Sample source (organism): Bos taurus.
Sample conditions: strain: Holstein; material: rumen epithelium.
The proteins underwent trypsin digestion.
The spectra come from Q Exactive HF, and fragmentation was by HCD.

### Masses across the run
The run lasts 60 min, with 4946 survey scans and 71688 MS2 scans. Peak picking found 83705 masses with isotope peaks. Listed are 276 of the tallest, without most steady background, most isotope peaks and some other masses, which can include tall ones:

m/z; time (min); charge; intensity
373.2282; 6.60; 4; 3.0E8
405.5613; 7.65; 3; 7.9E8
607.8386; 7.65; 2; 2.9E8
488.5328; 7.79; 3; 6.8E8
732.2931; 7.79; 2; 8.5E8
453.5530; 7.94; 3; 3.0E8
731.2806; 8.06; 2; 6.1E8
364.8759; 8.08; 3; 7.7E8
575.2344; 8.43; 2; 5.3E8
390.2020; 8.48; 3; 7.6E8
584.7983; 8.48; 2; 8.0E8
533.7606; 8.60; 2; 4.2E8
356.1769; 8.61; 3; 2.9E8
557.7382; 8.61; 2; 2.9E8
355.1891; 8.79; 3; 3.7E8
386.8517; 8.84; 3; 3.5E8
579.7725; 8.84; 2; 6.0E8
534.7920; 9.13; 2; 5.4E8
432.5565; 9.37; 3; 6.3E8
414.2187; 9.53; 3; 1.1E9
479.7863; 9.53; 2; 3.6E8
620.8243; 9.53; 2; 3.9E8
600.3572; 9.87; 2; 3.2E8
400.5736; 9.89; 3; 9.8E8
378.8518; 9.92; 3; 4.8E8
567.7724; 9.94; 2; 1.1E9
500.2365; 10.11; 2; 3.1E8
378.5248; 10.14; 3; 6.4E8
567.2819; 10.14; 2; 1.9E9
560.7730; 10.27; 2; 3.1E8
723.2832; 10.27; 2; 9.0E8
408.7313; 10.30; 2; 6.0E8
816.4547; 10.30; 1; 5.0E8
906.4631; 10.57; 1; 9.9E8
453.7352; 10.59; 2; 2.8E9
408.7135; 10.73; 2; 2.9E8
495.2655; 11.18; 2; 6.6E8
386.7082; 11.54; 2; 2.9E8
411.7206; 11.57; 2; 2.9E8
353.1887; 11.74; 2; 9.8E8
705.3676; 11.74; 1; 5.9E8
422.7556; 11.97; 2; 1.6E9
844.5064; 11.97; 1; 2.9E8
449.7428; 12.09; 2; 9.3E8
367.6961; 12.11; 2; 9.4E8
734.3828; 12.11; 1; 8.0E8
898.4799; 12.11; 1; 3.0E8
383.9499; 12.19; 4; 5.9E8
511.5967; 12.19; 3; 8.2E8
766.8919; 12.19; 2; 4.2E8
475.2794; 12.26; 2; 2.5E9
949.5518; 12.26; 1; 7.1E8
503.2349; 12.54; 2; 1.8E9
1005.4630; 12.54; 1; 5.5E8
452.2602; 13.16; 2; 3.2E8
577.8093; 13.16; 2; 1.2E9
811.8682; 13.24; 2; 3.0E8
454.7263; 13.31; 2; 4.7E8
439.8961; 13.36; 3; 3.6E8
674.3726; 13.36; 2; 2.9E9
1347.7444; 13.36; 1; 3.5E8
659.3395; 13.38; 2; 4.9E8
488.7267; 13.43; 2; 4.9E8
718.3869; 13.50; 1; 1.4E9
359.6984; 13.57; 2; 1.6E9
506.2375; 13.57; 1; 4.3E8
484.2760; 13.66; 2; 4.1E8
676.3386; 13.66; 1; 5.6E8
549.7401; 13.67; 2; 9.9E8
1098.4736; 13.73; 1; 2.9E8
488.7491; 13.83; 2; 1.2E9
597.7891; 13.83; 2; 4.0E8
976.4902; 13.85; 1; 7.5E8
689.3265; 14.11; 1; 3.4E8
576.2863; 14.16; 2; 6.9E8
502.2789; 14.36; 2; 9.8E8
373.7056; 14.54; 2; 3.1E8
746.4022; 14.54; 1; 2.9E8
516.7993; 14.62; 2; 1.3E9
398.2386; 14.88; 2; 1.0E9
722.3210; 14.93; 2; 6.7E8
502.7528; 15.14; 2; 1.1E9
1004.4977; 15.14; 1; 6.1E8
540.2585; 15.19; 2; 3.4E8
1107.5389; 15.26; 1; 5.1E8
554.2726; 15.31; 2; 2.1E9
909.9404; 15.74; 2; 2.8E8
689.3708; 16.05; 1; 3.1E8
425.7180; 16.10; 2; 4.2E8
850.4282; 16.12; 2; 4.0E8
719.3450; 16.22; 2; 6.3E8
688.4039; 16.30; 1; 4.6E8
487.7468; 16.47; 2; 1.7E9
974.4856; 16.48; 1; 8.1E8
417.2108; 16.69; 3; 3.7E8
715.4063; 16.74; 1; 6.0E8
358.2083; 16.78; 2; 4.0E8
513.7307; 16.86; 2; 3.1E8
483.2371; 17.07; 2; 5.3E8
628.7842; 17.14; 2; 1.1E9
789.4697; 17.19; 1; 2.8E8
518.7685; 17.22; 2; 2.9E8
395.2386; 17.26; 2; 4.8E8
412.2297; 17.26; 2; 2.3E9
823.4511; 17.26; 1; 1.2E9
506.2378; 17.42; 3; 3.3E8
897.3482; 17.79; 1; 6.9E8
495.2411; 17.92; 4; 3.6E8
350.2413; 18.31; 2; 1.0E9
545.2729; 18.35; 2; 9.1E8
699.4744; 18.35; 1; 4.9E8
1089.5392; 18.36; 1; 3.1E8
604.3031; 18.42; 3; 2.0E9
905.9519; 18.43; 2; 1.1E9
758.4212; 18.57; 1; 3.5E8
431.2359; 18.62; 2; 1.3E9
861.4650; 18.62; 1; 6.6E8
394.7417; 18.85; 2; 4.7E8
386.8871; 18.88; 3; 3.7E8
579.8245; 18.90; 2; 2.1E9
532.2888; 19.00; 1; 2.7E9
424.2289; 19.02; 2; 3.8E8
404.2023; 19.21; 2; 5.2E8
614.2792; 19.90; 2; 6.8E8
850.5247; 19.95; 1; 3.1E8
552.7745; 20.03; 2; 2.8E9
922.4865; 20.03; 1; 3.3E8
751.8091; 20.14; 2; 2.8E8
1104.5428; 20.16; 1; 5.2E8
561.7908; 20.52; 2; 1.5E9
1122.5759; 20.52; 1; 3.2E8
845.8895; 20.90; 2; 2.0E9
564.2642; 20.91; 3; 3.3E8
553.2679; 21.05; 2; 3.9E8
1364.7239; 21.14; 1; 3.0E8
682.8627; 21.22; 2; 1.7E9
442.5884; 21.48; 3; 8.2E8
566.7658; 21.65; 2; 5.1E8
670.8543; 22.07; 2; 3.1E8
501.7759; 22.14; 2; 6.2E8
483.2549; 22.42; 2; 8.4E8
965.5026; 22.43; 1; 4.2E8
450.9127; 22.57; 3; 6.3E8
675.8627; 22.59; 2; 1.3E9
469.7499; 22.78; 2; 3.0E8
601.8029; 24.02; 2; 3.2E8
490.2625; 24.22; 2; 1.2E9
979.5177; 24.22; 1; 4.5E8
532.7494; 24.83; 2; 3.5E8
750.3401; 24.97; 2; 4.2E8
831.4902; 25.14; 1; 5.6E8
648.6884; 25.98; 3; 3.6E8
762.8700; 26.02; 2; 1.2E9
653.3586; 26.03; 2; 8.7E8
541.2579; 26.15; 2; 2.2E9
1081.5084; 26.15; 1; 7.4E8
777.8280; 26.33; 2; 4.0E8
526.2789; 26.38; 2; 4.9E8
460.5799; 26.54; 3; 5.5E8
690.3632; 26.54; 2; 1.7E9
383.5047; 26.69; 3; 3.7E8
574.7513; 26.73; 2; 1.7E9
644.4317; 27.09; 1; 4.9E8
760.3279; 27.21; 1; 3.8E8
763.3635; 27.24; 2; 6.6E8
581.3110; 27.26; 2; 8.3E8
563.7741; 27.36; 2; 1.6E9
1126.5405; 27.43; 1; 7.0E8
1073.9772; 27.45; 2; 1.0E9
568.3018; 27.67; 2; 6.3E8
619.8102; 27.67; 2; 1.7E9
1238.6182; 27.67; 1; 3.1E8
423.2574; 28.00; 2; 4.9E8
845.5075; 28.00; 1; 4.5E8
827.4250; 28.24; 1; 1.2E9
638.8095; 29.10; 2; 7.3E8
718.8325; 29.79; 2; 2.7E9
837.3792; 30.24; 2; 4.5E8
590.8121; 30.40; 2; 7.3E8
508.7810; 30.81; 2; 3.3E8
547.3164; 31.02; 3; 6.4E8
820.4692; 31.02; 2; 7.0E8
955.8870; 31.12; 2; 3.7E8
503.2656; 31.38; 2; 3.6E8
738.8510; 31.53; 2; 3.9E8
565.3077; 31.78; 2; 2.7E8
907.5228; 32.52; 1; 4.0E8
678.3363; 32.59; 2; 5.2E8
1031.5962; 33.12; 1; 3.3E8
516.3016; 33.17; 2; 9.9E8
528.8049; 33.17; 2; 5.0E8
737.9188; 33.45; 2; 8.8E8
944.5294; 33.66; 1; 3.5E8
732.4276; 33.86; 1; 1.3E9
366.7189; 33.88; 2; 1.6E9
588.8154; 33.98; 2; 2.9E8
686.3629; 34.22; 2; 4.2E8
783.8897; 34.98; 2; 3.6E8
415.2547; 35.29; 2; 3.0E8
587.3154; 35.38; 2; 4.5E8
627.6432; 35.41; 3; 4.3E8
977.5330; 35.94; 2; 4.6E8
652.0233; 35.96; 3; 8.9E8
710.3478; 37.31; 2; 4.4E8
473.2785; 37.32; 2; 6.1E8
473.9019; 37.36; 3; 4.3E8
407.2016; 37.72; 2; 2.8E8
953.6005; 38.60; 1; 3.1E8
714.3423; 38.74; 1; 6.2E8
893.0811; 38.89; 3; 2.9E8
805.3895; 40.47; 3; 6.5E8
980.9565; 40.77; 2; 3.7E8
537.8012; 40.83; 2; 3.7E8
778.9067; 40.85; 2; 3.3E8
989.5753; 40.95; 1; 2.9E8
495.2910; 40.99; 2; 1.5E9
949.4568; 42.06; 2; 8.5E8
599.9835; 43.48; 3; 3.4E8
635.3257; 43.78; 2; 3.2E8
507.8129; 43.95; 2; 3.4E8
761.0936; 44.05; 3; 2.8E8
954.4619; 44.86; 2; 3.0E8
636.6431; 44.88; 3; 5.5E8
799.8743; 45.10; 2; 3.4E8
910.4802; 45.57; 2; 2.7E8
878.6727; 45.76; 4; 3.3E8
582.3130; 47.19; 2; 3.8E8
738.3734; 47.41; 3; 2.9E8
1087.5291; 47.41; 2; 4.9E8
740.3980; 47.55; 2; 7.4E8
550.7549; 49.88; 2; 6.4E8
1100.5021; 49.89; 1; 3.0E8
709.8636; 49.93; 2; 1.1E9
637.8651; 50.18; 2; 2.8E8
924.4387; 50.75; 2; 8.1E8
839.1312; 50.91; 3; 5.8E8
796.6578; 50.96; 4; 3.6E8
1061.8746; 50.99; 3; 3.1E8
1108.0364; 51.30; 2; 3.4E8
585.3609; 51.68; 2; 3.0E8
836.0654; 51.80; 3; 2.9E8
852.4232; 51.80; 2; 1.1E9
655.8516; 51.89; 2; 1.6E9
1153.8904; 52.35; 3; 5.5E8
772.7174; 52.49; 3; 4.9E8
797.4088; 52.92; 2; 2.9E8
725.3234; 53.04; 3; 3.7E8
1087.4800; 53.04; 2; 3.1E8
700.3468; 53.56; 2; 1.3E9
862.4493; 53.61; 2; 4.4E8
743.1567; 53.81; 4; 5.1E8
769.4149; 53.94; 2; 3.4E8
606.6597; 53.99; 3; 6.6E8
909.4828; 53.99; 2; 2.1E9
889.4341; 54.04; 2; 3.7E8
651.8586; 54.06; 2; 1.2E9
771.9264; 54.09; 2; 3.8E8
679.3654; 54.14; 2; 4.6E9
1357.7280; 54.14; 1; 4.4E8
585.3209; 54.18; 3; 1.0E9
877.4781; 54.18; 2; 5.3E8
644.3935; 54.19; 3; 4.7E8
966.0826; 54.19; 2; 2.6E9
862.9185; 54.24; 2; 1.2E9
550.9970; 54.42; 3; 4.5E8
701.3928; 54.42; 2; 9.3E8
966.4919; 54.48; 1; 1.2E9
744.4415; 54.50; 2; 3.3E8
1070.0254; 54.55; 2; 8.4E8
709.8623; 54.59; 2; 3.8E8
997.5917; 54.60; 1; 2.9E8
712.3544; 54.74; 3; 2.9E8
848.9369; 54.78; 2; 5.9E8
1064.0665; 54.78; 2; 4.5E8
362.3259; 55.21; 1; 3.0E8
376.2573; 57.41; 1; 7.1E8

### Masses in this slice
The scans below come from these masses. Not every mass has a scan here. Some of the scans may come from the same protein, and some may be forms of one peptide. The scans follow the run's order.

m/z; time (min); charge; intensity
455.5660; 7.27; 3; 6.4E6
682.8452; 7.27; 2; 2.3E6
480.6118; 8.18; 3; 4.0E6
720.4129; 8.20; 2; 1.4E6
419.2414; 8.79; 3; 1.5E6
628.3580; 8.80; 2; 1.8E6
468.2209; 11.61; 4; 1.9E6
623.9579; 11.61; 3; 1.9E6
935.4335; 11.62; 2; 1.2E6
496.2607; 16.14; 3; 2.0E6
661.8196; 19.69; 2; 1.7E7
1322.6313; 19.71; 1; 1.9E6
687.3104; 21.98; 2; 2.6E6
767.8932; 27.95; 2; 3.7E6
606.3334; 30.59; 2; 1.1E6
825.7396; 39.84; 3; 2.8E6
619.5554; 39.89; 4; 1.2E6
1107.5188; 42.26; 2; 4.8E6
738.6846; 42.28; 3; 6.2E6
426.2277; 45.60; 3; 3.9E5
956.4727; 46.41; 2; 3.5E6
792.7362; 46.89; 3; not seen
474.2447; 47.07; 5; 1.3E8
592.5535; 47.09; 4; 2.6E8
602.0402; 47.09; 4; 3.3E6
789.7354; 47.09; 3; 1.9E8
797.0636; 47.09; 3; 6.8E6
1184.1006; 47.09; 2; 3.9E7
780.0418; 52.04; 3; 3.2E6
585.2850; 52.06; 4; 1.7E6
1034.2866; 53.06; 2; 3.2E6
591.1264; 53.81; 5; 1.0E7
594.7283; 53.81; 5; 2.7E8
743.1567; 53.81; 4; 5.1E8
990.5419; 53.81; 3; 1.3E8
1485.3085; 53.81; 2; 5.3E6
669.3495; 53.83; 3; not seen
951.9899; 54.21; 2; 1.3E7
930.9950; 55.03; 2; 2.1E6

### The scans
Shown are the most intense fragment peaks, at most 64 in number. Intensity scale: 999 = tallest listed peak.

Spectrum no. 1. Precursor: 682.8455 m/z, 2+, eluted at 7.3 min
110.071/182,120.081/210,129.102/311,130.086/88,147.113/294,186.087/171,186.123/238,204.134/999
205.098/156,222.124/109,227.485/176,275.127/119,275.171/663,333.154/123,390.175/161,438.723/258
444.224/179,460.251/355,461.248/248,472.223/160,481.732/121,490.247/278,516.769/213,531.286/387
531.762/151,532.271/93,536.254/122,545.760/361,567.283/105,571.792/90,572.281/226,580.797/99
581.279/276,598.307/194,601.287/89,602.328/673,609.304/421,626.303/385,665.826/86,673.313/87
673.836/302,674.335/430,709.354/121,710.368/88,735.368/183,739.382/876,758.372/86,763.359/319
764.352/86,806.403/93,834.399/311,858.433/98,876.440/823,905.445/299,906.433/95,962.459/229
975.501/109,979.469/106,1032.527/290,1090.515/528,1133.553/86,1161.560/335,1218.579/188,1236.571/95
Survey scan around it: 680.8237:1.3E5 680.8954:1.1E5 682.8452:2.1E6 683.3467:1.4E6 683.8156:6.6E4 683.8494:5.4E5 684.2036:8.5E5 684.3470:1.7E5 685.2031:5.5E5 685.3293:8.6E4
Annotated peaks: 110.071: imm(H) | 120.081: imm(F) | 129.102: y1-H2O | 130.086: y1-NH3 | 147.113: y1 | 186.087: internal GQ | 186.123: y2-H2O | 204.134: y2 | 205.098: b2 | 275.171: y3 | 333.154: b3 | 390.175: b4 | 438.723: y9 2+ | 460.251: y5 | 472.223: b5-NH3 | 481.732: b10 2+ | 516.769: y11 2+ | 531.286: y6 | 545.760: b11 2+ | 572.281: b12-H2O 2+ | 580.797: y12 2+ | 581.279: b12 2+ | 598.307: a6 | 602.328: y7 | 609.304: y13 2+ | 626.303: b6 | 673.836: p-H2O 2+ | 674.335: p-NH3 2+ | 735.368: a7 | 739.382: y8 | 763.359: b7 | 806.403: a8 | 834.399: b8 | 876.440: y9 | 905.445: b9 | 962.459: b10 | 975.501: y10 | 1032.527: y11 | 1090.515: b11 | 1133.553: a12 | 1161.560: b12 | 1218.579: b13
Possible sequences: {"FGQGVHHAAGQAGK": "99%"}
Protein: Suprabasin (SBSN, A6QQF6)

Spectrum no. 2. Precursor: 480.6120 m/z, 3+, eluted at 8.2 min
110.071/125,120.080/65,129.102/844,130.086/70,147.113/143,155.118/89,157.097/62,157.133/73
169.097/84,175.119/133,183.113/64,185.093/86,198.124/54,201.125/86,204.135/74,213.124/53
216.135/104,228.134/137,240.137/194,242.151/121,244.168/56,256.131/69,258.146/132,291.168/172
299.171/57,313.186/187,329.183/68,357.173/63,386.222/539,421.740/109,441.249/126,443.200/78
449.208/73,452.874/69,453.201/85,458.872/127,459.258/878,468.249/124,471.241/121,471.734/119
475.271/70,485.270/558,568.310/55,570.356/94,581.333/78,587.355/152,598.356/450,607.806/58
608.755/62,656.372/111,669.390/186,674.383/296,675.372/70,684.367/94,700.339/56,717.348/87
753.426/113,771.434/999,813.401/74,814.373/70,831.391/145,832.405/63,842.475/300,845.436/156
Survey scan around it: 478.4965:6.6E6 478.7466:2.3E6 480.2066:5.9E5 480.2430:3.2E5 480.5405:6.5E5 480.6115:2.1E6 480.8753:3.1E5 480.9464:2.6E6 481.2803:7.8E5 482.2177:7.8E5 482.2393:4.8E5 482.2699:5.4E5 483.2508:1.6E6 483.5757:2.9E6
Annotated peaks: 129.102: y1-H2O | 130.086: y1-NH3 | 147.113: y1 | 157.097: internal VG | 169.097: internal AP | 185.093: internal PS | 198.124: internal SK-H2O | 204.135: y2 | 216.135: internal SK | 228.134: internal VGA | 240.137: b2-H2O | 242.151: internal GAI | 256.131: internal APS | 258.146: b2 | 291.168: y3 | 313.186: internal PSK | 329.183: y7-NH3 2+ | 386.222: y8 2+ | 421.740: y9 2+ | 441.249: y5-H2O | 459.258: y5 | 468.249: b5-NH3 | 485.270: b5 | 568.310: internal PSKPAS | 581.333: b6-NH3 | 587.355: y6 | 598.356: b6 | 656.372: y14 2+ | 669.390: b7 | 674.383: y7 | 753.426: y8-H2O | 771.434: y8 | 842.475: y9
Possible sequences: {"KEVGAIAPSKPASGK": "99%"}
Protein: Nucleolar and coiled-body phosphoprotein 1 (NOLC1, A0A3Q1MIW9)

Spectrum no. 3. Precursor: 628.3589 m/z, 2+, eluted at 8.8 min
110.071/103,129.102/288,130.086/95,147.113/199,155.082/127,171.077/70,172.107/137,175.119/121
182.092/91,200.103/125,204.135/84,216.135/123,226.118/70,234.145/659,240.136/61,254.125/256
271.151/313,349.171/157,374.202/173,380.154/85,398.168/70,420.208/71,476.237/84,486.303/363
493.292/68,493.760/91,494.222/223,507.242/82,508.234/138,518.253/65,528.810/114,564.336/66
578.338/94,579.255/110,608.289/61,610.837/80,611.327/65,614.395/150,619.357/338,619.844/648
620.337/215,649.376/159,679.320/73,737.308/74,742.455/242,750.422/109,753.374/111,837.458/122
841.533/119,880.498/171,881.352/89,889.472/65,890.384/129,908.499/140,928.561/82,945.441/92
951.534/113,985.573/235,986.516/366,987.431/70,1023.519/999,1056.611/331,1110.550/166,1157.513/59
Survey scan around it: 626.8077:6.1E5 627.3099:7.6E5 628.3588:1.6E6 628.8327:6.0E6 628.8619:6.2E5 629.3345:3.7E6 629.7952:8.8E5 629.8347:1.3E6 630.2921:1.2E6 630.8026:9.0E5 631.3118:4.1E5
Annotated peaks: 172.107: a2 | 175.119: y1 | 182.092: b2-H2O | 200.103: b2 | 398.168: b5-NH3 | 486.303: y4 | 493.292: y9 2+ | 528.810: y10 2+ | 564.336: y11 2+ | 614.395: y5 | 619.357: p-H2O 2+ | 619.844: p-NH3 2+ | 742.455: y6 | 841.533: y7 | 928.561: y8 | 985.573: y9 | 1056.611: y10
Possible sequences: {"QAAGSVQKPLTR": "99%"}
Protein: Nucleolar and coiled-body phosphoprotein 1 (NOLC1, A0A3Q1MIW9)

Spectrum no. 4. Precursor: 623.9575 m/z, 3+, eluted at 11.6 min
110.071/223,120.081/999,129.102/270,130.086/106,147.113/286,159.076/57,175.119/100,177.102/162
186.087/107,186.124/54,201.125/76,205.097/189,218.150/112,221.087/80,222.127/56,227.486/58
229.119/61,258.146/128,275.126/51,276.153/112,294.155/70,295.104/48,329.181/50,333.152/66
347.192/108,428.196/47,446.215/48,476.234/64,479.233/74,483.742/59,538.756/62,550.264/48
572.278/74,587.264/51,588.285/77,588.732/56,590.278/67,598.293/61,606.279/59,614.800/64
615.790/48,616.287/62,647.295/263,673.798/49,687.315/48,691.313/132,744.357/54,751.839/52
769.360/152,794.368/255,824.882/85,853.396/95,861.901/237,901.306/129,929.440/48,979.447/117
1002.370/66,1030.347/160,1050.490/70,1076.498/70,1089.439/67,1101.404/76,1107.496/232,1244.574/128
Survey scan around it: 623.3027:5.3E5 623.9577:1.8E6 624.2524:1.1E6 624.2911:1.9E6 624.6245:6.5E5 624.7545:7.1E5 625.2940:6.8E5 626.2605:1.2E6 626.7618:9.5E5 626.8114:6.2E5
Annotated peaks: 110.071: imm(H) | 120.081: imm(F) | 129.102: y1-H2O | 130.086: y1-NH3 | 147.113: y1 | 177.102: a2 | 186.087: internal GQ | 205.097: b2 | 258.146: y2-H2O | 275.126: internal HH | 276.153: y2 | 294.155: internal GVH | 329.181: y3-H2O | 333.152: b3 | 347.192: y3 | 446.215: b9 2+ | 476.234: y4 | 538.756: b11 2+ | 590.278: y5 | 647.295: y6 | 691.313: y13 2+ | 769.360: y15 2+ | 794.368: y7 | 824.882: y16-NH3 2+ | 853.396: y17-NH3 2+ | 861.901: y17 2+ | 979.447: y9 | 1050.490: y10 | 1076.498: b11 | 1107.496: y11 | 1244.574: y12
Possible sequences: {"FGQGVHHGAGQFGNEAEK": "99%"}
Protein: Suprabasin (SBSN, A6QQF6)

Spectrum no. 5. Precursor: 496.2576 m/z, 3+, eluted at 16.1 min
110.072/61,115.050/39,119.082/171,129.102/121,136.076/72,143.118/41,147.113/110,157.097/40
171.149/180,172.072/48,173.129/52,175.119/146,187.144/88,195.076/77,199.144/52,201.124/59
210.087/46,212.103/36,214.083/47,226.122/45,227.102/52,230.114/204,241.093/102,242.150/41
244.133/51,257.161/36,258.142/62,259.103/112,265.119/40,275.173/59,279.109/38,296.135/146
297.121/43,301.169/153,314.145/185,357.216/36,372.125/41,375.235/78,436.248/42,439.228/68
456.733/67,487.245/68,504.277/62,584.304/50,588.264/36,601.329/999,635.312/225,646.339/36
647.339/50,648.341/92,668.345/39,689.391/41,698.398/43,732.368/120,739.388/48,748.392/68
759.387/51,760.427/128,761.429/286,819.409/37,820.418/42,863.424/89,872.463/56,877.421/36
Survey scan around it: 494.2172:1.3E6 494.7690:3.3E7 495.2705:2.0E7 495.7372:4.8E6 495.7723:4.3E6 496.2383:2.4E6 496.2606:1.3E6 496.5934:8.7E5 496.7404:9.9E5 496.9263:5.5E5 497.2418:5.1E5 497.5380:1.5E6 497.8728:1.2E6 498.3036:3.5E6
Annotated peaks: 110.072: imm(H) | 129.102: y1-H2O | 136.076: imm(Y) | 147.113: y1 | 171.149: a2 | 199.144: b2 | 257.161: y2-H2O | 258.142: y2-NH3 | 275.173: y2 | 487.245: y8 2+ | 668.345: y5 | 739.388: y6 | 748.392: b7 | 819.409: b8
Possible sequences: {"VVLSDAYAHQQQK": "90%"}
Protein: Tumor necrosis factor receptor type 1-associated DEATH domain protein (TRADD, Q2KI74)

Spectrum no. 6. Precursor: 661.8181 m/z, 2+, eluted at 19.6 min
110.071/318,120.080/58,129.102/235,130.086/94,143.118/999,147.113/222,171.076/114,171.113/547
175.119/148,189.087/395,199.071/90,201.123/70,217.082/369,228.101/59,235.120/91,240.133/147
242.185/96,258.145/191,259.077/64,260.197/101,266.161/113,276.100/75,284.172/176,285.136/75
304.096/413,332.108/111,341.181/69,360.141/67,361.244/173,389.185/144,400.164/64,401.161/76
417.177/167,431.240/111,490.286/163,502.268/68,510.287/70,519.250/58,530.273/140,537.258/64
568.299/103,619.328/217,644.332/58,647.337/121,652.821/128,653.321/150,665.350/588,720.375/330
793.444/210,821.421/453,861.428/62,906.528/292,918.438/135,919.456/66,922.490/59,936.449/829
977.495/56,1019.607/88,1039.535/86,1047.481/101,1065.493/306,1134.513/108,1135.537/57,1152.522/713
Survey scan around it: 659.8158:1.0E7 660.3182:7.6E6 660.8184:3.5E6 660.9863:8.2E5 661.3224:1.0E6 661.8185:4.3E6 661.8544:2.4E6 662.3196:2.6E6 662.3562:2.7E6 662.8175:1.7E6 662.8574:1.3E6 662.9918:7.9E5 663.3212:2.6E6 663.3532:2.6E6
Annotated peaks: 129.102: y1-H2O | 130.086: y1-NH3 | 143.118: a2 | 147.113: y1 | 171.113: b2 | 189.087: internal SE-CO | 199.071: internal SE-H2O | 201.123: internal LS | 217.082: internal SE | 240.133: b3-H2O | 242.185: y2-H2O | 258.145: b3 | 260.197: y2 | 332.108: internal SED | 360.141: internal TEE | 361.244: y3 | 490.286: y4 | 619.328: y5 | 720.375: y6 | 821.421: y7 | 918.438: y8-H2O | 936.449: y8 | 1047.481: y9-H2O | 1065.493: y9 | 1134.513: y10-H2O | 1152.522: y10
Possible sequences: {"GLSEDTTEETLK": "99%"}
Protein: Nucleolin (NCL, E1B8K6)

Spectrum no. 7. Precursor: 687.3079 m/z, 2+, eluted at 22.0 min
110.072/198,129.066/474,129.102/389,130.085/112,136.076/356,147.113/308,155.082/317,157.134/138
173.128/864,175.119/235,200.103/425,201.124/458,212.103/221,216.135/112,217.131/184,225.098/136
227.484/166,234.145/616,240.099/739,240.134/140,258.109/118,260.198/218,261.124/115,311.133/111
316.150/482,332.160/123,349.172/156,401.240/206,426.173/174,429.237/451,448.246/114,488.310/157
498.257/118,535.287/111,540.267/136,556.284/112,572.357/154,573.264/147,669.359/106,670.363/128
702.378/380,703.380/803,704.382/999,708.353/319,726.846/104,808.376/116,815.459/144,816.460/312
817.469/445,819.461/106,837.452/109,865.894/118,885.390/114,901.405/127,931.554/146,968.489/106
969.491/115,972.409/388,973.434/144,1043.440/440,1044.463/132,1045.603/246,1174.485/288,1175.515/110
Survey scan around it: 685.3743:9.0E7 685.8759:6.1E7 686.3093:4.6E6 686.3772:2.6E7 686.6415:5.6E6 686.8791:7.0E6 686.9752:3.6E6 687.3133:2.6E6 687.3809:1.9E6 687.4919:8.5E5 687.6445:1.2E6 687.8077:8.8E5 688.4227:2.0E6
Annotated peaks: 110.072: imm(H) | 129.102: y1-H2O | 130.085: y1-NH3 | 147.113: y1 | 216.135: y2-H2O | 234.145: y2 | 349.172: y3 | 1174.485: y10
Possible sequences: {"KASDDLEHEN(deam)SK": "60%", "EQDHEQKEDSK via the M+1 peak": "10%", "other": "30%"}
Protein: 1-phosphatidylinositol 4,5-bisphosphate phosphodiesterase beta-4 (PLCB4, Q07722), if the peptide is right

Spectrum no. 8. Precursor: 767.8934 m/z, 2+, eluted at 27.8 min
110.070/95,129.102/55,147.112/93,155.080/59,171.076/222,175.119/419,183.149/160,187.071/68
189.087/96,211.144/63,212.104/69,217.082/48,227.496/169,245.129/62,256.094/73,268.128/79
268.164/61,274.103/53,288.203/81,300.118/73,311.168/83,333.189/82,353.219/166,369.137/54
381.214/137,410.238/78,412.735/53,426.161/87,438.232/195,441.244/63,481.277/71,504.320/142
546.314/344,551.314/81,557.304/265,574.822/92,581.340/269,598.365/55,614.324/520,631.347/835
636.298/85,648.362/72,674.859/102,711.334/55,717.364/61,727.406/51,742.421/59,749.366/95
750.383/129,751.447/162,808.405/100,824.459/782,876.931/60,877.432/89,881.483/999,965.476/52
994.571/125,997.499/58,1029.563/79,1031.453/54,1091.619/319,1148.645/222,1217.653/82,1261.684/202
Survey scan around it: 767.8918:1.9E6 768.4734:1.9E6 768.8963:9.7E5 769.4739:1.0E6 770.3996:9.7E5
Annotated peaks: 110.070: imm(H) | 129.102: y1-H2O | 147.112: y1 | 171.076: b2-H2O | 189.087: b2 | 300.118: b3-H2O | 504.320: y4 | 557.304: y10-NH3 2+ | 717.364: y13 2+ | 742.421: y6 | 1029.563: y9 | 1031.453: b10 | 1217.653: y11
Possible sequences: {"TSESTSSLHTPFLK": "90%"}
Protein: Proteasome assembly chaperone 1 (PSMG1, Q0P5F2)

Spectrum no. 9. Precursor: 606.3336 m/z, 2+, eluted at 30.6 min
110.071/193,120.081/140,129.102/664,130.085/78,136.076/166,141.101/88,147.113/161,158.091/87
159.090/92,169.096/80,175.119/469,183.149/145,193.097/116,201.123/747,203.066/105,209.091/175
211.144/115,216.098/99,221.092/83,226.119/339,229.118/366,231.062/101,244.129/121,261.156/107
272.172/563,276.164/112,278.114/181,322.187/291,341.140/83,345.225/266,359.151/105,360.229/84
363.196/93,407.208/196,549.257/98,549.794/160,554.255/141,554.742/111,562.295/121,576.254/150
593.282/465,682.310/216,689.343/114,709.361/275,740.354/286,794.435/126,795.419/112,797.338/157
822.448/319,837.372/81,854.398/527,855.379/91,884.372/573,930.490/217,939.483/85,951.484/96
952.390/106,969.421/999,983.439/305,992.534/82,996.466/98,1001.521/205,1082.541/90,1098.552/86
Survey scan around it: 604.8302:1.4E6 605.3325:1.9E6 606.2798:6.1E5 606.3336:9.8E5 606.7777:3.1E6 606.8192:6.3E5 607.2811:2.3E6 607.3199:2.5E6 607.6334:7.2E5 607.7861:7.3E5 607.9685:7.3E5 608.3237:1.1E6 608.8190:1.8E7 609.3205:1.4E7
Annotated peaks: 129.102: y1-H2O | 130.085: y1-NH3 | 147.113: y1 | 183.149: a2 | 211.144: b2 | 244.129: y2-NH3 | 261.156: y2 | 549.794: y11 2+ | 576.254: y5 | 689.343: y6 | 930.490: y9 | 1001.521: y10
Possible sequences: {"LPAGALLGEENK": "90%"}
Protein: Long-chain specific acyl-CoA dehydrogenase, mitochondrial (ACADL, A0AAA9U0U6)
Probably co-isolated: DKDNFWMTR (2+, m/z 606.78): 175.119: y1 | 276.164: y2 | 407.208: y3 | 593.282: y4 | 740.354: y5 | 854.398: y6 | 969.421: y7

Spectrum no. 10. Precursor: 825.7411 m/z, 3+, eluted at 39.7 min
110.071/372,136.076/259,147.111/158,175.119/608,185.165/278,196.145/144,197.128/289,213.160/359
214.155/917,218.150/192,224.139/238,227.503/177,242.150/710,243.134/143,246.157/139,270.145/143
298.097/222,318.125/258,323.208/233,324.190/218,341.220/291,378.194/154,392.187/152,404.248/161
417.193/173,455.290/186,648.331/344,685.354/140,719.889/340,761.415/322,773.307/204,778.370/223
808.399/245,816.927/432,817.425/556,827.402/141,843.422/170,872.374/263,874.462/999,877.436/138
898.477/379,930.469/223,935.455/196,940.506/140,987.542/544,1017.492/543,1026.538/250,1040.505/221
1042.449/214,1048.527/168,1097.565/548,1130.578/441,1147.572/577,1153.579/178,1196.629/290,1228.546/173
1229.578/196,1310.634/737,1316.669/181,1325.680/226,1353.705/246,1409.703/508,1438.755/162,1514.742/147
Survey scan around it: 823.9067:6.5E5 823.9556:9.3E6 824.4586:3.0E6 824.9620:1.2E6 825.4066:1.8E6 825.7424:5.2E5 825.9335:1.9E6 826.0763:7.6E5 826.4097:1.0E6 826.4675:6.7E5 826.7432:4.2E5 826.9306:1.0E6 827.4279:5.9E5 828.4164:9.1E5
Annotated peaks: 110.071: imm(H) | 136.076: imm(Y) | 147.111: y1 | 378.194: y4 | 685.354: y7 | 773.307: b6 | 843.422: y9 | 872.374: b7 | 930.469: y10 | 1017.492: y11 | 1040.505: b20-H2O 2+ | 1042.449: b9-H2O | 1130.578: y12 | 1147.572: y23-H2O 2+ | 1228.546: b11-H2O | 1316.669: y14
Possible sequences: {"YEHDDIVSTVSVLSSGTHAVSGSK": "90%"}
Protein: Methylosome protein WDR77 (WDR77, Q5E9I7)
Probably co-isolated: LVLEVAQHLGESTVR (2+, m/z 825.96): 175.119: y1 | 213.160: b2 | 648.331: y6 | 761.415: y7 | 1097.565: y10 | 1196.629: y11 | 1325.680: y12 | 1438.755: y13

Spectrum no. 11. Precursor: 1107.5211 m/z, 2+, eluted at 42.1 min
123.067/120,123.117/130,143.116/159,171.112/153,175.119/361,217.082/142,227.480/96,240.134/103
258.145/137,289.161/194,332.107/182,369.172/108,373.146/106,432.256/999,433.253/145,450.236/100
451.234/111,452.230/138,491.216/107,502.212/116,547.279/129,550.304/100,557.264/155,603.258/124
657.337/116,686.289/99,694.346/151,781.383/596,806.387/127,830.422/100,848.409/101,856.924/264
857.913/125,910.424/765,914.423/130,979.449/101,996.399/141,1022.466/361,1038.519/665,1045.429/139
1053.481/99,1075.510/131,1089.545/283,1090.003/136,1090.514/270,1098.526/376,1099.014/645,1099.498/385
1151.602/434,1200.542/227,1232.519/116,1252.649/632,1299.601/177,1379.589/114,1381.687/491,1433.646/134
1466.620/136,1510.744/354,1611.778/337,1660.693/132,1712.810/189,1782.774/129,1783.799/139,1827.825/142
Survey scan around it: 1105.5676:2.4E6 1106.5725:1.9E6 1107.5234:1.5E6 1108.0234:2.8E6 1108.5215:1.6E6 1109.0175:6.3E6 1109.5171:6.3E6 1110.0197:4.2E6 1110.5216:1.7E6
Compared with scan 6, this peptide measures about 891.41 Da heavier. Shared peaks include scan 6's b2 and b3. Shifted by that mass: that scan's y1 to 1038.519 (y9 here), y2 to 1151.602 (y10 here), y3 to 1252.649 (y11 here), y4 to 1381.687 (y12 here), y5 to 1510.744 (y13 here).
Annotated peaks: 143.116: a2 | 171.112: b2 | 175.119: y1 | 217.082: internal SE | 240.134: b3-H2O | 258.145: b3 | 332.107: internal SED | 369.172: b4-H2O | 432.256: y4 | 502.212: b5 | 547.279: y5 | 603.258: b6 | 686.289: b7-H2O | 694.346: y6 | 781.383: y7 | 806.387: y14 2+ | 848.409: y15-NH3 2+ | 856.924: y15 2+ | 910.424: y8 | 914.423: y16 2+ | 1022.466: y18 2+ | 1038.519: y9 | 1045.429: b10-H2O | 1098.526: p-H2O 2+ | 1099.014: p-NH3 2+ | 1151.602: y10 | 1252.649: y11 | 1381.687: y12 | 1433.646: b13 | 1510.744: y13 | 1611.778: y14 | 1712.810: y15 | 1782.774: b16 | 1827.825: y16
Possible sequences: {"GLSEDTTEETLKESFDGSIR": "99%"}
Protein: Nucleolin (NCL, E1B8K6)
Probably co-isolated: EIVNVGHSFHVNFEDSDNR (2+, m/z 1108.02): 289.161: y2 | 491.216: y4 | 996.399: y8 | 1232.519: y10 | 1379.589: y11 | 1466.620: y12 | 1660.693: y14

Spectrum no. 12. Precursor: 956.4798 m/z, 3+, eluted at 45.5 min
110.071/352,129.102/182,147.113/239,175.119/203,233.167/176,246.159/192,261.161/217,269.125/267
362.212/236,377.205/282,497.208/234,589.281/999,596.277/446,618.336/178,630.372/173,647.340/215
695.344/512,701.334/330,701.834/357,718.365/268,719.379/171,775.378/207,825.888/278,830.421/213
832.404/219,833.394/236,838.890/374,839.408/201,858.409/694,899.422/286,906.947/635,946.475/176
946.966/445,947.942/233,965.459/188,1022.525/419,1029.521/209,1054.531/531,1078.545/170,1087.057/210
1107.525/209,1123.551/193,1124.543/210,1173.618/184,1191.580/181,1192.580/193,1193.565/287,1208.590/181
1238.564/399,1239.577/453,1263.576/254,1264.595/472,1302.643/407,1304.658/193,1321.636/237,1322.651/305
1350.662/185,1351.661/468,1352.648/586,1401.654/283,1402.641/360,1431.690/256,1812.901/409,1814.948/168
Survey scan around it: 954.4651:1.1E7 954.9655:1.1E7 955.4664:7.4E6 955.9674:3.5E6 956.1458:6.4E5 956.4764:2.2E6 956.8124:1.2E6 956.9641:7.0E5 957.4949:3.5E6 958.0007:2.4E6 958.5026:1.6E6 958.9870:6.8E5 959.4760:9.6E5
Annotated peaks: 110.071: imm(H) | 129.102: y1-H2O | 147.113: y1 | 269.125: internal PGN | 497.208: b5 | 596.277: b6 | 630.372: y5 | 695.344: b7 | 718.365: b14 2+ | 838.890: b16-NH3 2+ | 858.409: b8 | 906.947: y15 2+ | 1054.531: b10 | 1173.618: y9 | 1191.580: b12-NH3 | 1192.580: b12-NH3 M+1 | 1208.590: b12 | 1302.643: y10 | 1322.651: b13 | 1351.661: b24-H2O 2+ | 1431.690: y11 | 1812.901: y15
Possible sequences: {"NSASHVVYPVPGNLEEEEWVRPVMK via the M+1 peak": "99%"}
Protein: SWI/SNF related, matrix associated, actin dependent regulator of chromatin subfamily c member 2 (SMARCC2, F1N4N6)

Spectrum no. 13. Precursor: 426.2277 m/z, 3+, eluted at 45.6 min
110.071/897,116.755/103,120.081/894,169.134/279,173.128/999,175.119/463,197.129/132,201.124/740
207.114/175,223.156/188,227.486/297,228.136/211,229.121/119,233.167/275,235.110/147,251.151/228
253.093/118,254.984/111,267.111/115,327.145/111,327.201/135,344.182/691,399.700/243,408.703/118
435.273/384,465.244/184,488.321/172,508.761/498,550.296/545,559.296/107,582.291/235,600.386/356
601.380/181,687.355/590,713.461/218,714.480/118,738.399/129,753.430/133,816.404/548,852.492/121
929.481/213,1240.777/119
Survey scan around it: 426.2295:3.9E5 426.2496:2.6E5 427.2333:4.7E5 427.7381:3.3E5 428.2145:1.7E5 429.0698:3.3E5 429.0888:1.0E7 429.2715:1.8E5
Annotated peaks: 110.071: imm(H) | 120.081: imm(F) | 173.128: internal SL-CO | 175.119: y1 | 201.124: internal SL | 207.114: internal FS-CO | 233.167: a2 | 235.110: internal FS | 253.093: internal HD | 344.182: y5 2+ | 399.700: y6-H2O 2+ | 408.703: y6 2+ | 435.273: y3 | 465.244: y7 2+ | 508.761: y8 2+ | 550.296: y4 | 582.291: y9 2+ | 687.355: y5 | 816.404: y6 | 929.481: y7
Possible sequences: {"IFSLEHDIFR": "99%"}
Protein: Long-chain specific acyl-CoA dehydrogenase, mitochondrial (ACADL, A0AAA9U0U6)

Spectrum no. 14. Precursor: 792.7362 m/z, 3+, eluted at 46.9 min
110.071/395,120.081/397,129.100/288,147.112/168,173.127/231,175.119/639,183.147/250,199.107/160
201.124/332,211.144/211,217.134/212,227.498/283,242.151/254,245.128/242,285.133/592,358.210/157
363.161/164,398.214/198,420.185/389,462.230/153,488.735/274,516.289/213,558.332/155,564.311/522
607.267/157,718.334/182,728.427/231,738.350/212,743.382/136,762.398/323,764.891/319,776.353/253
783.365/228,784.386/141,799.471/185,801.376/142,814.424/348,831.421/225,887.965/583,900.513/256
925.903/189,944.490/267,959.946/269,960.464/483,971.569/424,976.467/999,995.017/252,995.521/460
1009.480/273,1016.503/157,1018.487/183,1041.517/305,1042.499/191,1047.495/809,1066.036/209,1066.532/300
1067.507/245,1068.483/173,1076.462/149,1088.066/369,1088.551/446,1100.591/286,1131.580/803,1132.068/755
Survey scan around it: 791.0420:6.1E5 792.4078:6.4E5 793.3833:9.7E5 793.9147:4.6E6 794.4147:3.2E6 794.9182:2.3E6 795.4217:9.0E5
Annotated peaks: 110.071: imm(H) | 120.081: imm(F) | 129.100: y1-H2O | 147.112: y1 | 217.134: a2 | 245.128: b2 | 358.210: b3 | 762.398: y8 | 801.376: y16-H2O 2+ | 959.946: y19 2+ | 1009.480: y20 2+ | 1018.487: y11-NH3 | 1066.036: y21 2+ | 1066.532: y21 2+ M+1
Possible sequences: {"FPLVADLFHDGKDSAPTATASSK via the M+1 peak": "60%", "other": "40%"}
Protein: Unconventional myosin-Vb (MYO5B, A0A3Q1MKF2), if the peptide is right

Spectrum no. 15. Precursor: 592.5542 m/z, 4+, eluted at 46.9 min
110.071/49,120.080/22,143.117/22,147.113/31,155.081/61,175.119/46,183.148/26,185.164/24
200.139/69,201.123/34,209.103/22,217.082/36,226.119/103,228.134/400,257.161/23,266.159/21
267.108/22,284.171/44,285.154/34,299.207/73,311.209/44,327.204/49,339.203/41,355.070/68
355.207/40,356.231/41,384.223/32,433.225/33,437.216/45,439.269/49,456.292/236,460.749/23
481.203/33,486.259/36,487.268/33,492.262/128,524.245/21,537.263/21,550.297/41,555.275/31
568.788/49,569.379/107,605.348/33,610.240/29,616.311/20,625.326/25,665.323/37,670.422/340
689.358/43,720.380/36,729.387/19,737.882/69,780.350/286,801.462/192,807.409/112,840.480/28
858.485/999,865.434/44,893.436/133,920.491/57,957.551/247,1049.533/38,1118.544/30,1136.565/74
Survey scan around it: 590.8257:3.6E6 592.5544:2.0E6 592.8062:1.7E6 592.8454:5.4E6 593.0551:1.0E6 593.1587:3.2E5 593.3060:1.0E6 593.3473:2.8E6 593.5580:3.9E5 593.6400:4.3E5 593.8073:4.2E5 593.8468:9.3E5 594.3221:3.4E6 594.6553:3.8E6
Annotated peaks: 110.071: imm(H) | 143.117: a2 | 147.113: y1 | 226.119: internal PGA | 266.159: y2-H2O | 284.171: y2 | 339.203: internal LPGA | 355.207: y3 | 437.216: b4 | 460.749: y8 2+ | 481.203: internal HLDD | 492.262: y4 | 550.297: b5 | 555.275: internal PGALSE | 568.788: y10 2+ | 605.348: y5 | 616.311: b12 2+ | 625.326: y11 2+ | 665.323: b6 | 689.358: y13 2+ | 720.380: y6 | 737.882: y14 2+ | 780.350: b7 | 807.409: y7 | 865.434: a8 | 893.436: b8 | 920.491: y8 | 1049.533: y9 | 1118.544: b11 | 1136.565: y10
Possible sequences: {"AVEHLDDLPGALSELSDLHAHK": "99%"}
Protein: Hemoglobin subunit alpha (HBA, P01966) (or a close relative)

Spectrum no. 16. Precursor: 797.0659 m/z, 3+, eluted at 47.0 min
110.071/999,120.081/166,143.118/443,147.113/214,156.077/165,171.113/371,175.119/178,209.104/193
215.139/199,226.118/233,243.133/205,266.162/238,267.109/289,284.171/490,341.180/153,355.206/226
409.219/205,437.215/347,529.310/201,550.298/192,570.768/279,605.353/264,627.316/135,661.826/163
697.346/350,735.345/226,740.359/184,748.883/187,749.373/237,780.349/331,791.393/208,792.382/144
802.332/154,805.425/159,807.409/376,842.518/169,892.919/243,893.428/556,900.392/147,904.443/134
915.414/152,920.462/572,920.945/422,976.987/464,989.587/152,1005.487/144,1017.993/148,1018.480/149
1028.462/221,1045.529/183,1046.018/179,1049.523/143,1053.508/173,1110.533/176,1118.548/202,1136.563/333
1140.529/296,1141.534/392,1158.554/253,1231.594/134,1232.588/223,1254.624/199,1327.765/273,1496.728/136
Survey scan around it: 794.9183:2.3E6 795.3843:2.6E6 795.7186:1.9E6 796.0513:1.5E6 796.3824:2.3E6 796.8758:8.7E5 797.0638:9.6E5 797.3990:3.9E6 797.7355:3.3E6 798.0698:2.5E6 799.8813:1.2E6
Annotated peaks: none made
Possible sequences: none found

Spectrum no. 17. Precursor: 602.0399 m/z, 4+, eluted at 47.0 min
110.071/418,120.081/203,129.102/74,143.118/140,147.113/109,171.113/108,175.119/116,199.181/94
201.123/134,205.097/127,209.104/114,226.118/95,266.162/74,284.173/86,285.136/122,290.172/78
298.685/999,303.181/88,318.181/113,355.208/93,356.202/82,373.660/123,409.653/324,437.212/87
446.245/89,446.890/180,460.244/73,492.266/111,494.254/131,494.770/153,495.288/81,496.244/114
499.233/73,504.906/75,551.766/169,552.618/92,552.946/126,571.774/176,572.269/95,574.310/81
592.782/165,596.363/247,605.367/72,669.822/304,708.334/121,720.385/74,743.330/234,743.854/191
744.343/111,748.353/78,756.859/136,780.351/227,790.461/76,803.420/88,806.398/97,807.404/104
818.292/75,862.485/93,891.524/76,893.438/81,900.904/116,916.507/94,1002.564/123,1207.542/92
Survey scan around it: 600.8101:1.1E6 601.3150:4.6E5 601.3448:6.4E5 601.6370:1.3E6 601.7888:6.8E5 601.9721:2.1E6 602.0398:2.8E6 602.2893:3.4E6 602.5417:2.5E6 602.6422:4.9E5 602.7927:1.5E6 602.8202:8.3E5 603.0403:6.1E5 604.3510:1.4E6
Annotated peaks: none made
Possible sequences: not identified

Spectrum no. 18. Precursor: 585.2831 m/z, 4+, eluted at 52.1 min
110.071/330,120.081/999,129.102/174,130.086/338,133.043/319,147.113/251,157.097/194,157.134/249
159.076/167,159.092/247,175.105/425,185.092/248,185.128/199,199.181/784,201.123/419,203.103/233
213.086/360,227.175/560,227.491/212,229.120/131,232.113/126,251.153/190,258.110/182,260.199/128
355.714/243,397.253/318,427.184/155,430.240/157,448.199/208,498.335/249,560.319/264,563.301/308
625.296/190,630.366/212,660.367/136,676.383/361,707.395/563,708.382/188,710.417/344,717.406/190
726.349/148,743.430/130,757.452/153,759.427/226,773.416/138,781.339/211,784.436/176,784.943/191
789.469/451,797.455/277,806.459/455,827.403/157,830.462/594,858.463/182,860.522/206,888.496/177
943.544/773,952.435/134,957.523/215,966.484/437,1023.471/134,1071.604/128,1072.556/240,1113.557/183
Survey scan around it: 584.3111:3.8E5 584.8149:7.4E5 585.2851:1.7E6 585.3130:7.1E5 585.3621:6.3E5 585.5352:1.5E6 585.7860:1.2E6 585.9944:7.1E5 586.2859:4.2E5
Annotated peaks: 110.071: imm(H) | 120.081: imm(F) | 129.102: y1-H2O | 130.086: y1-NH3 | 133.043: imm(C(cam)) | 147.113: y1 | 175.105: a2 | 185.092: b2-H2O | 203.103: b2 | 260.199: y2 | 397.253: y3 | 448.199: internal FYH | 560.319: y4 | 707.395: y5 | 806.459: y6 | 827.403: b8 | 966.484: y7 | 1113.557: y8
Possible sequences: {"TTDTAHLSPTEAFC(cam)VFYHLK": "99%"}
Protein: Proteasome assembly chaperone 1 (PSMG1, Q0P5F2)

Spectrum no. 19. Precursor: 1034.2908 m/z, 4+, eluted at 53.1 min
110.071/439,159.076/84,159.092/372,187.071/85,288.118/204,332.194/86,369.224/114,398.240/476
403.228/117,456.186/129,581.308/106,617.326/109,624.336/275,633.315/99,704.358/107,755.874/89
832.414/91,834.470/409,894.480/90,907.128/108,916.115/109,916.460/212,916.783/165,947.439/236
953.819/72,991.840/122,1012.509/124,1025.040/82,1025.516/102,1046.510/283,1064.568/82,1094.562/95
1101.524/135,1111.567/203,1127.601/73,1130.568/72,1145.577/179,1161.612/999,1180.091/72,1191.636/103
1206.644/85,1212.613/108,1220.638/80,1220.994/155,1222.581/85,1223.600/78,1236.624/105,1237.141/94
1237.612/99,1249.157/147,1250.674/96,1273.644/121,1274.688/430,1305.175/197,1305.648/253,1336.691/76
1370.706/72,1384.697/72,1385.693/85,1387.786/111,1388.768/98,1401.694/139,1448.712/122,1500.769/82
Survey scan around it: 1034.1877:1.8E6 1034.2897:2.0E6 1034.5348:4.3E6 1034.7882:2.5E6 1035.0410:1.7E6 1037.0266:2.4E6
Annotated peaks: 110.071: imm(H) | 159.076: a2 | 159.092: imm(W) | 187.071: b2 | 288.118: b3 | 398.240: y4 | 456.186: b4-H2O | 581.308: y11 2+ | 624.336: y6 | 834.470: y8 | 916.115: b24 3+ | 953.819: b25 3+ | 1064.568: y10 | 1127.601: y20 2+ | 1161.612: y11 | 1180.091: b21 2+ | 1191.636: y32 3+ | 1220.638: y21 2+ | 1222.581: b11 | 1236.624: b22 2+ | 1249.157: y22 2+ | 1274.688: y12 | 1387.786: y13
Possible sequences: {"DATWSPLNHSLLTTVGWDHQVIHHILPTEPLPEPGPK via the M+1 peak": "90%"}
Protein: Methylosome protein WDR77 (WDR77, Q5E9I7)

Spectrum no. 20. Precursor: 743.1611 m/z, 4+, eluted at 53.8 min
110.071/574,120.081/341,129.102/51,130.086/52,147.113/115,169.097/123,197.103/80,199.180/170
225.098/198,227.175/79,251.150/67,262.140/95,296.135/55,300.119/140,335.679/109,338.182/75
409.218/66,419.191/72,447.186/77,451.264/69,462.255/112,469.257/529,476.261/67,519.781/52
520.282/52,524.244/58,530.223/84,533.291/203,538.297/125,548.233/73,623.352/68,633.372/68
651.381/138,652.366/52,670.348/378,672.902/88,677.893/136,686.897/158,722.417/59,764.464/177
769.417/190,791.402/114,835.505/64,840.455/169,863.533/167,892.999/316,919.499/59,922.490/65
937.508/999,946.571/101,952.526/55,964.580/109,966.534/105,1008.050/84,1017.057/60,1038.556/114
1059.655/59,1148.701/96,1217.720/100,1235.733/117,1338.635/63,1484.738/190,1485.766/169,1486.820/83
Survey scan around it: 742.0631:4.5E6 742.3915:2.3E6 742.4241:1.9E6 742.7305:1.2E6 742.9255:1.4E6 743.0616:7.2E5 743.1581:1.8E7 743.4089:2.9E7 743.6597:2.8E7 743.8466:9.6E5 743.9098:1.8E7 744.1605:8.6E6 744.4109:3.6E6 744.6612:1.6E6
Annotated peaks: 110.071: imm(H) | 120.081: imm(F) | 129.102: y1-H2O | 130.086: y1-NH3 | 147.113: y1 | 169.097: internal PA | 197.103: internal SH-CO | 199.180: a2 | 225.098: internal SH | 227.175: b2 | 251.150: internal HL | 262.140: y2 | 296.135: internal ASH | 300.119: internal PSD | 335.679: y6 2+ | 338.182: internal LSH | 409.218: internal LASH | 447.186: internal PSDF | 451.264: b4 | 462.255: y4 | 469.257: y9 2+ | 476.261: internal PAVHA | 519.781: y10 2+ | 520.282: b5-H2O | 533.291: y5 | 538.297: b5 | 548.233: internal PSDFT | 633.372: b6-H2O | 651.381: b6 | 670.348: y6 | 677.893: b13-H2O 2+ | 686.897: b13 2+ | 764.464: b7 | 769.417: y7 | 840.455: y8 | 863.533: b8 | 892.999: b17 2+ | 919.499: y9-H2O | 937.508: y9 | 946.571: b9-H2O | 964.580: b9 | 966.534: b18 2+ | 1008.050: b19-H2O 2+ | 1017.057: b19 2+ | 1038.556: y10 | 1059.655: b10-H2O | 1148.701: b11 | 1217.720: b12-H2O | 1235.733: b12 | 1484.738: y14
Possible sequences: {"LLSHSLLVTLASHLPSDFTPAVHASLDK": "99%"}
Protein: Hemoglobin subunit alpha (HBA, P01966) (or a close relative)

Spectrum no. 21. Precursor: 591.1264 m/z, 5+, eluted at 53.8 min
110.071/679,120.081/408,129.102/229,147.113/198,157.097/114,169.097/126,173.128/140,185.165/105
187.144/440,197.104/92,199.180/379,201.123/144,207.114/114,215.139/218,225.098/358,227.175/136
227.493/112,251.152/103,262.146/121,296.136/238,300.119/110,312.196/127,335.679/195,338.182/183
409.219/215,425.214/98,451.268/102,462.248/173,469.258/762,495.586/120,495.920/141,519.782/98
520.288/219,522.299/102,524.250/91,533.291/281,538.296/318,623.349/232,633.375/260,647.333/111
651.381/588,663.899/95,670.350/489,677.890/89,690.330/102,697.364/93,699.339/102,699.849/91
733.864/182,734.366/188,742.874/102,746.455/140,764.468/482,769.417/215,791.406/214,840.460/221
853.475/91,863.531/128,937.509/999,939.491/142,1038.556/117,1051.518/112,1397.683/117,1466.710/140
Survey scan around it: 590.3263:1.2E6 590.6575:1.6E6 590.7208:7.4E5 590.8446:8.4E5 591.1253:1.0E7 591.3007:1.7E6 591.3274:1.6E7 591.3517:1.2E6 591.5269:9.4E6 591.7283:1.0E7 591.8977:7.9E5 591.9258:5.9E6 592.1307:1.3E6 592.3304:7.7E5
Annotated peaks: 110.071: imm(H) | 120.081: imm(F) | 129.102: y1-H2O | 147.113: y1 | 169.097: internal PA | 173.128: internal LS-CO | 187.144: internal TL-CO | 197.104: internal SH-CO | 199.180: a2 | 201.123: internal LS | 215.139: internal TL | 225.098: internal SH | 227.175: b2 | 251.152: internal HL | 296.136: internal ASH | 335.679: y6 2+ | 338.182: internal LSH | 409.219: internal LASH | 425.214: internal LSHS | 451.268: b4 | 462.248: y4 | 469.258: y9 2+ | 519.782: y10 2+ | 520.288: b5-H2O | 533.291: y5 | 538.296: b5 | 633.375: b6-H2O | 651.381: b6 | 670.350: y6 | 677.890: b13-H2O 2+ | 733.864: y14 2+ | 734.366: y14 2+ M+1 | 746.455: b7-H2O | 764.468: b7 | 769.417: y7 | 840.460: y8 | 863.531: b8 | 937.509: y9 | 1038.556: y10 | 1466.710: y14
Possible sequences: {"LLSHSLLVTLASHLPSD(-h2o)FTPAVHASLDK": "35%", "LLSHSLLVTLASHLPS(-h2o)DFTPAVHASLDK": "25%", "LLSHSLLVT(-h2o)LASHLPSDFTPAVHASLDK": "15%", "LLSHSLLVTLAS(-h2o)HLPSDFTPAVHASLDK": "10%", "other": "15%"}
Protein: Hemoglobin subunit alpha (HBA, P01966) (or a close relative)

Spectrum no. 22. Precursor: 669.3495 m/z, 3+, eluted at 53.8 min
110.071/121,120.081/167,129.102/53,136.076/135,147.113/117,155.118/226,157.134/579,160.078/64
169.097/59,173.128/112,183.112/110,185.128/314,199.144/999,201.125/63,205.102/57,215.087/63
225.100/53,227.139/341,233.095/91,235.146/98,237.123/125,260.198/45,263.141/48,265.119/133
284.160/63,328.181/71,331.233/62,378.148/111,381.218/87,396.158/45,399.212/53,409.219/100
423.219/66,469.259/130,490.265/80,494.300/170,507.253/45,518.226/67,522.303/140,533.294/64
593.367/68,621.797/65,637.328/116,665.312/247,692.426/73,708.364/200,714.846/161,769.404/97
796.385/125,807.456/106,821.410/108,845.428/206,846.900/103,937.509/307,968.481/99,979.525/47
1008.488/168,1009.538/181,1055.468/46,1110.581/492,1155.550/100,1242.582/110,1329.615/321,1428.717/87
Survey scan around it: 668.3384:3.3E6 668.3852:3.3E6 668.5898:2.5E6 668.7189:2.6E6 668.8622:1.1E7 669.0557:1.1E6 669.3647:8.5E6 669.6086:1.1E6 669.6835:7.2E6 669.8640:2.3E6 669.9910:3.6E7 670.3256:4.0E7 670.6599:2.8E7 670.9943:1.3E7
Against scan 20, the neutral mass is about 963.59 Da lighter. The peaks in common include that scan's y1, y5, y9 and y9 2+.
Annotated peaks: 110.071: imm(H) | 120.081: imm(F) | 129.102: y1-H2O | 147.113: y1 | 157.134: a2 | 185.128: b2 | 409.219: b4 | 469.259: y9 2+ | 522.303: b5 | 533.294: y5 | 821.410: b8 | 937.509: y9 | 968.481: b9
Possible sequences: {"LASHLPSDFTPAVHASLDK": "90%"}
Protein: Hemoglobin subunit alpha (HBA, P01966) (or a close relative)

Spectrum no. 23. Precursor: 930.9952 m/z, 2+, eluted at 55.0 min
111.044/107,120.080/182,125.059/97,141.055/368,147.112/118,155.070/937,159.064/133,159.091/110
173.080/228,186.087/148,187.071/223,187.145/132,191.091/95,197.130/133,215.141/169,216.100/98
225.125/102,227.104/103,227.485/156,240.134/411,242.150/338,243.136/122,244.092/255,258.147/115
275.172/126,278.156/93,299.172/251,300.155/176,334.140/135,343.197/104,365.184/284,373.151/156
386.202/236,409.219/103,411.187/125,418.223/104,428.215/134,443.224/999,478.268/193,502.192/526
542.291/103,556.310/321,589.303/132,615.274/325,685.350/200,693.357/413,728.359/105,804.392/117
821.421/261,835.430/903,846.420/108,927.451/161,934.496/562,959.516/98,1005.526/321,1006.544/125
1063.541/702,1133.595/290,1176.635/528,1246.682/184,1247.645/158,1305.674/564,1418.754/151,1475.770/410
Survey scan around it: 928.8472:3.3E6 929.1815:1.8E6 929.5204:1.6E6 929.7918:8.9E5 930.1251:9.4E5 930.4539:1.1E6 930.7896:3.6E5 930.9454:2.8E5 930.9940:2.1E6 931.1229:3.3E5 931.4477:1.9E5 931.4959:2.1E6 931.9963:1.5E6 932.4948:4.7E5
Annotated peaks: 147.112: y1 | 278.156: y2 | 365.184: y3 | 443.224: b4 | 478.268: y4 | 556.310: b5 | 589.303: y5-NH3 | 685.350: b6 | 693.357: y6 | 804.392: y7-NH3 | 821.421: y7 | 934.496: y8 | 1063.541: y9 | 1176.635: y10 | 1305.674: y11 | 1418.754: y12
Possible sequences: {"TVQNLEIELQSQLSMK": "99%"}
Protein: IF rod domain-containing protein (KRT42, A0A3Q1LSG0)

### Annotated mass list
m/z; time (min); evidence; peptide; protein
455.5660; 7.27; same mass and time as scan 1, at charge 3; FGQGVHHAAGQAGK; SBSN
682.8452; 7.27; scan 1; FGQGVHHAAGQAGK; SBSN
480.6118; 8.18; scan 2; KEVGAIAPSKPASGK; NOLC1
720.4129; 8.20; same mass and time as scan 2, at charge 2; KEVGAIAPSKPASGK; NOLC1
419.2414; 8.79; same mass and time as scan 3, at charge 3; QAAGSVQKPLTR; NOLC1
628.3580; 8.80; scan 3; QAAGSVQKPLTR; NOLC1
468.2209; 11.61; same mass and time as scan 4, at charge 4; FGQGVHHGAGQFGNEAEK; SBSN
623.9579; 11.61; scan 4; FGQGVHHGAGQFGNEAEK; SBSN
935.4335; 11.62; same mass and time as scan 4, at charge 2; FGQGVHHGAGQFGNEAEK; SBSN
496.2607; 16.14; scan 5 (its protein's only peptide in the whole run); VVLSDAYAHQQQK; TRADD (rests on one peptide)
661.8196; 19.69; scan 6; GLSEDTTEETLK; NCL
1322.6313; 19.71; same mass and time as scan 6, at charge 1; GLSEDTTEETLK; NCL
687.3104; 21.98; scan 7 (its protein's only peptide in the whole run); KASDDLEHEN(deam)SK (uncertain); PLCB4, if the peptide is right (rests on one peptide)
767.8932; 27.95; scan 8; TSESTSSLHTPFLK; PSMG1
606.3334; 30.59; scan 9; LPAGALLGEENK; ACADL
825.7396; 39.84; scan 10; YEHDDIVSTVSVLSSGTHAVSGSK; WDR77
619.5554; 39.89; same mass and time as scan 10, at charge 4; YEHDDIVSTVSVLSSGTHAVSGSK; WDR77
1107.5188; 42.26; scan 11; GLSEDTTEETLKESFDGSIR; NCL
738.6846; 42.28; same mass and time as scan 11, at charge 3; GLSEDTTEETLKESFDGSIR; NCL
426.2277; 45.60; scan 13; IFSLEHDIFR; ACADL
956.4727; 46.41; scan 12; NSASHVVYPVPGNLEEEEWVRPVMK via the M+1 peak; SMARCC2
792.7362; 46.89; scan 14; FPLVADLFHDGKDSAPTATASSK via the M+1 peak (uncertain); MYO5B, if the peptide is right
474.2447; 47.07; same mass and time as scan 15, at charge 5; AVEHLDDLPGALSELSDLHAHK; HBA (or a close relative)
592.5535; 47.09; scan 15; AVEHLDDLPGALSELSDLHAHK; HBA (or a close relative)
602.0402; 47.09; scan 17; unknown; -
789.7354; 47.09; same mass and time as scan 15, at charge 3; AVEHLDDLPGALSELSDLHAHK; HBA (or a close relative)
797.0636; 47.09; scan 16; unknown; -
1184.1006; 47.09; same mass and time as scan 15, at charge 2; AVEHLDDLPGALSELSDLHAHK; HBA (or a close relative)
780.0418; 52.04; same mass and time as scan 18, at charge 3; TTDTAHLSPTEAFC(cam)VFYHLK; PSMG1
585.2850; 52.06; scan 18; TTDTAHLSPTEAFC(cam)VFYHLK; PSMG1
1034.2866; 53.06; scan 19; DATWSPLNHSLLTTVGWDHQVIHHILPTEPLPEPGPK via the M+1 peak; WDR77
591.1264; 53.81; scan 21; LLSHSLLVTLASHLPSD(-h2o)FTPAVHASLDK (site uncertain); HBA (or a close relative)
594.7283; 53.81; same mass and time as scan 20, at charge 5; LLSHSLLVTLASHLPSDFTPAVHASLDK; HBA (or a close relative)
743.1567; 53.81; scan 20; LLSHSLLVTLASHLPSDFTPAVHASLDK; HBA (or a close relative)
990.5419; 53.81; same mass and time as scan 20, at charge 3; LLSHSLLVTLASHLPSDFTPAVHASLDK; HBA (or a close relative)
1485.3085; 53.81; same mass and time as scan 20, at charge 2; LLSHSLLVTLASHLPSDFTPAVHASLDK; HBA (or a close relative)
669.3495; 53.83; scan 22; LASHLPSDFTPAVHASLDK; HBA (or a close relative)
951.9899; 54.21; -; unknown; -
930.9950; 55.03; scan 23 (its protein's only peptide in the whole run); TVQNLEIELQSQLSMK; KRT42 (rests on one peptide)

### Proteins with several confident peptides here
- Scans 1 and 4: 2 peptides of Suprabasin (SBSN, A6QQF6). These scans cover residues 223-236 and 259-276 of its 557 residues.
- Scans 2 and 3: 2 peptides of Nucleolar and coiled-body phosphoprotein 1 (NOLC1, A0A3Q1MIW9). These scans cover residues 473-484 and 561-575 of its 763 residues.
- Scans 6 and 11: 2 peptides of Nucleolin (NCL, E1B8K6). These scans cover residues 588-607 of its 710 residues.
- Scans 8 and 18: 2 peptides of Proteasome assembly chaperone 1 (PSMG1, Q0P5F2). These scans cover residues 108-127 and 177-190 of its 288 residues.
- Scans 9 and 13: 2 peptides of Long-chain specific acyl-CoA dehydrogenase, mitochondrial (ACADL, A0AAA9U0U6). These scans cover residues 55-64 and 271-282 of its 433 residues.
- Scans 10 and 19: 2 peptides of Methylosome protein WDR77 (WDR77, Q5E9I7). These scans cover residues 122-145 and 302-338 of its 342 residues.
- Scans 15, 20, 21 and 22: 3 peptides of Hemoglobin subunit alpha (HBA, P01966). These scans cover residues 70-91 and 101-128 of its 142 residues.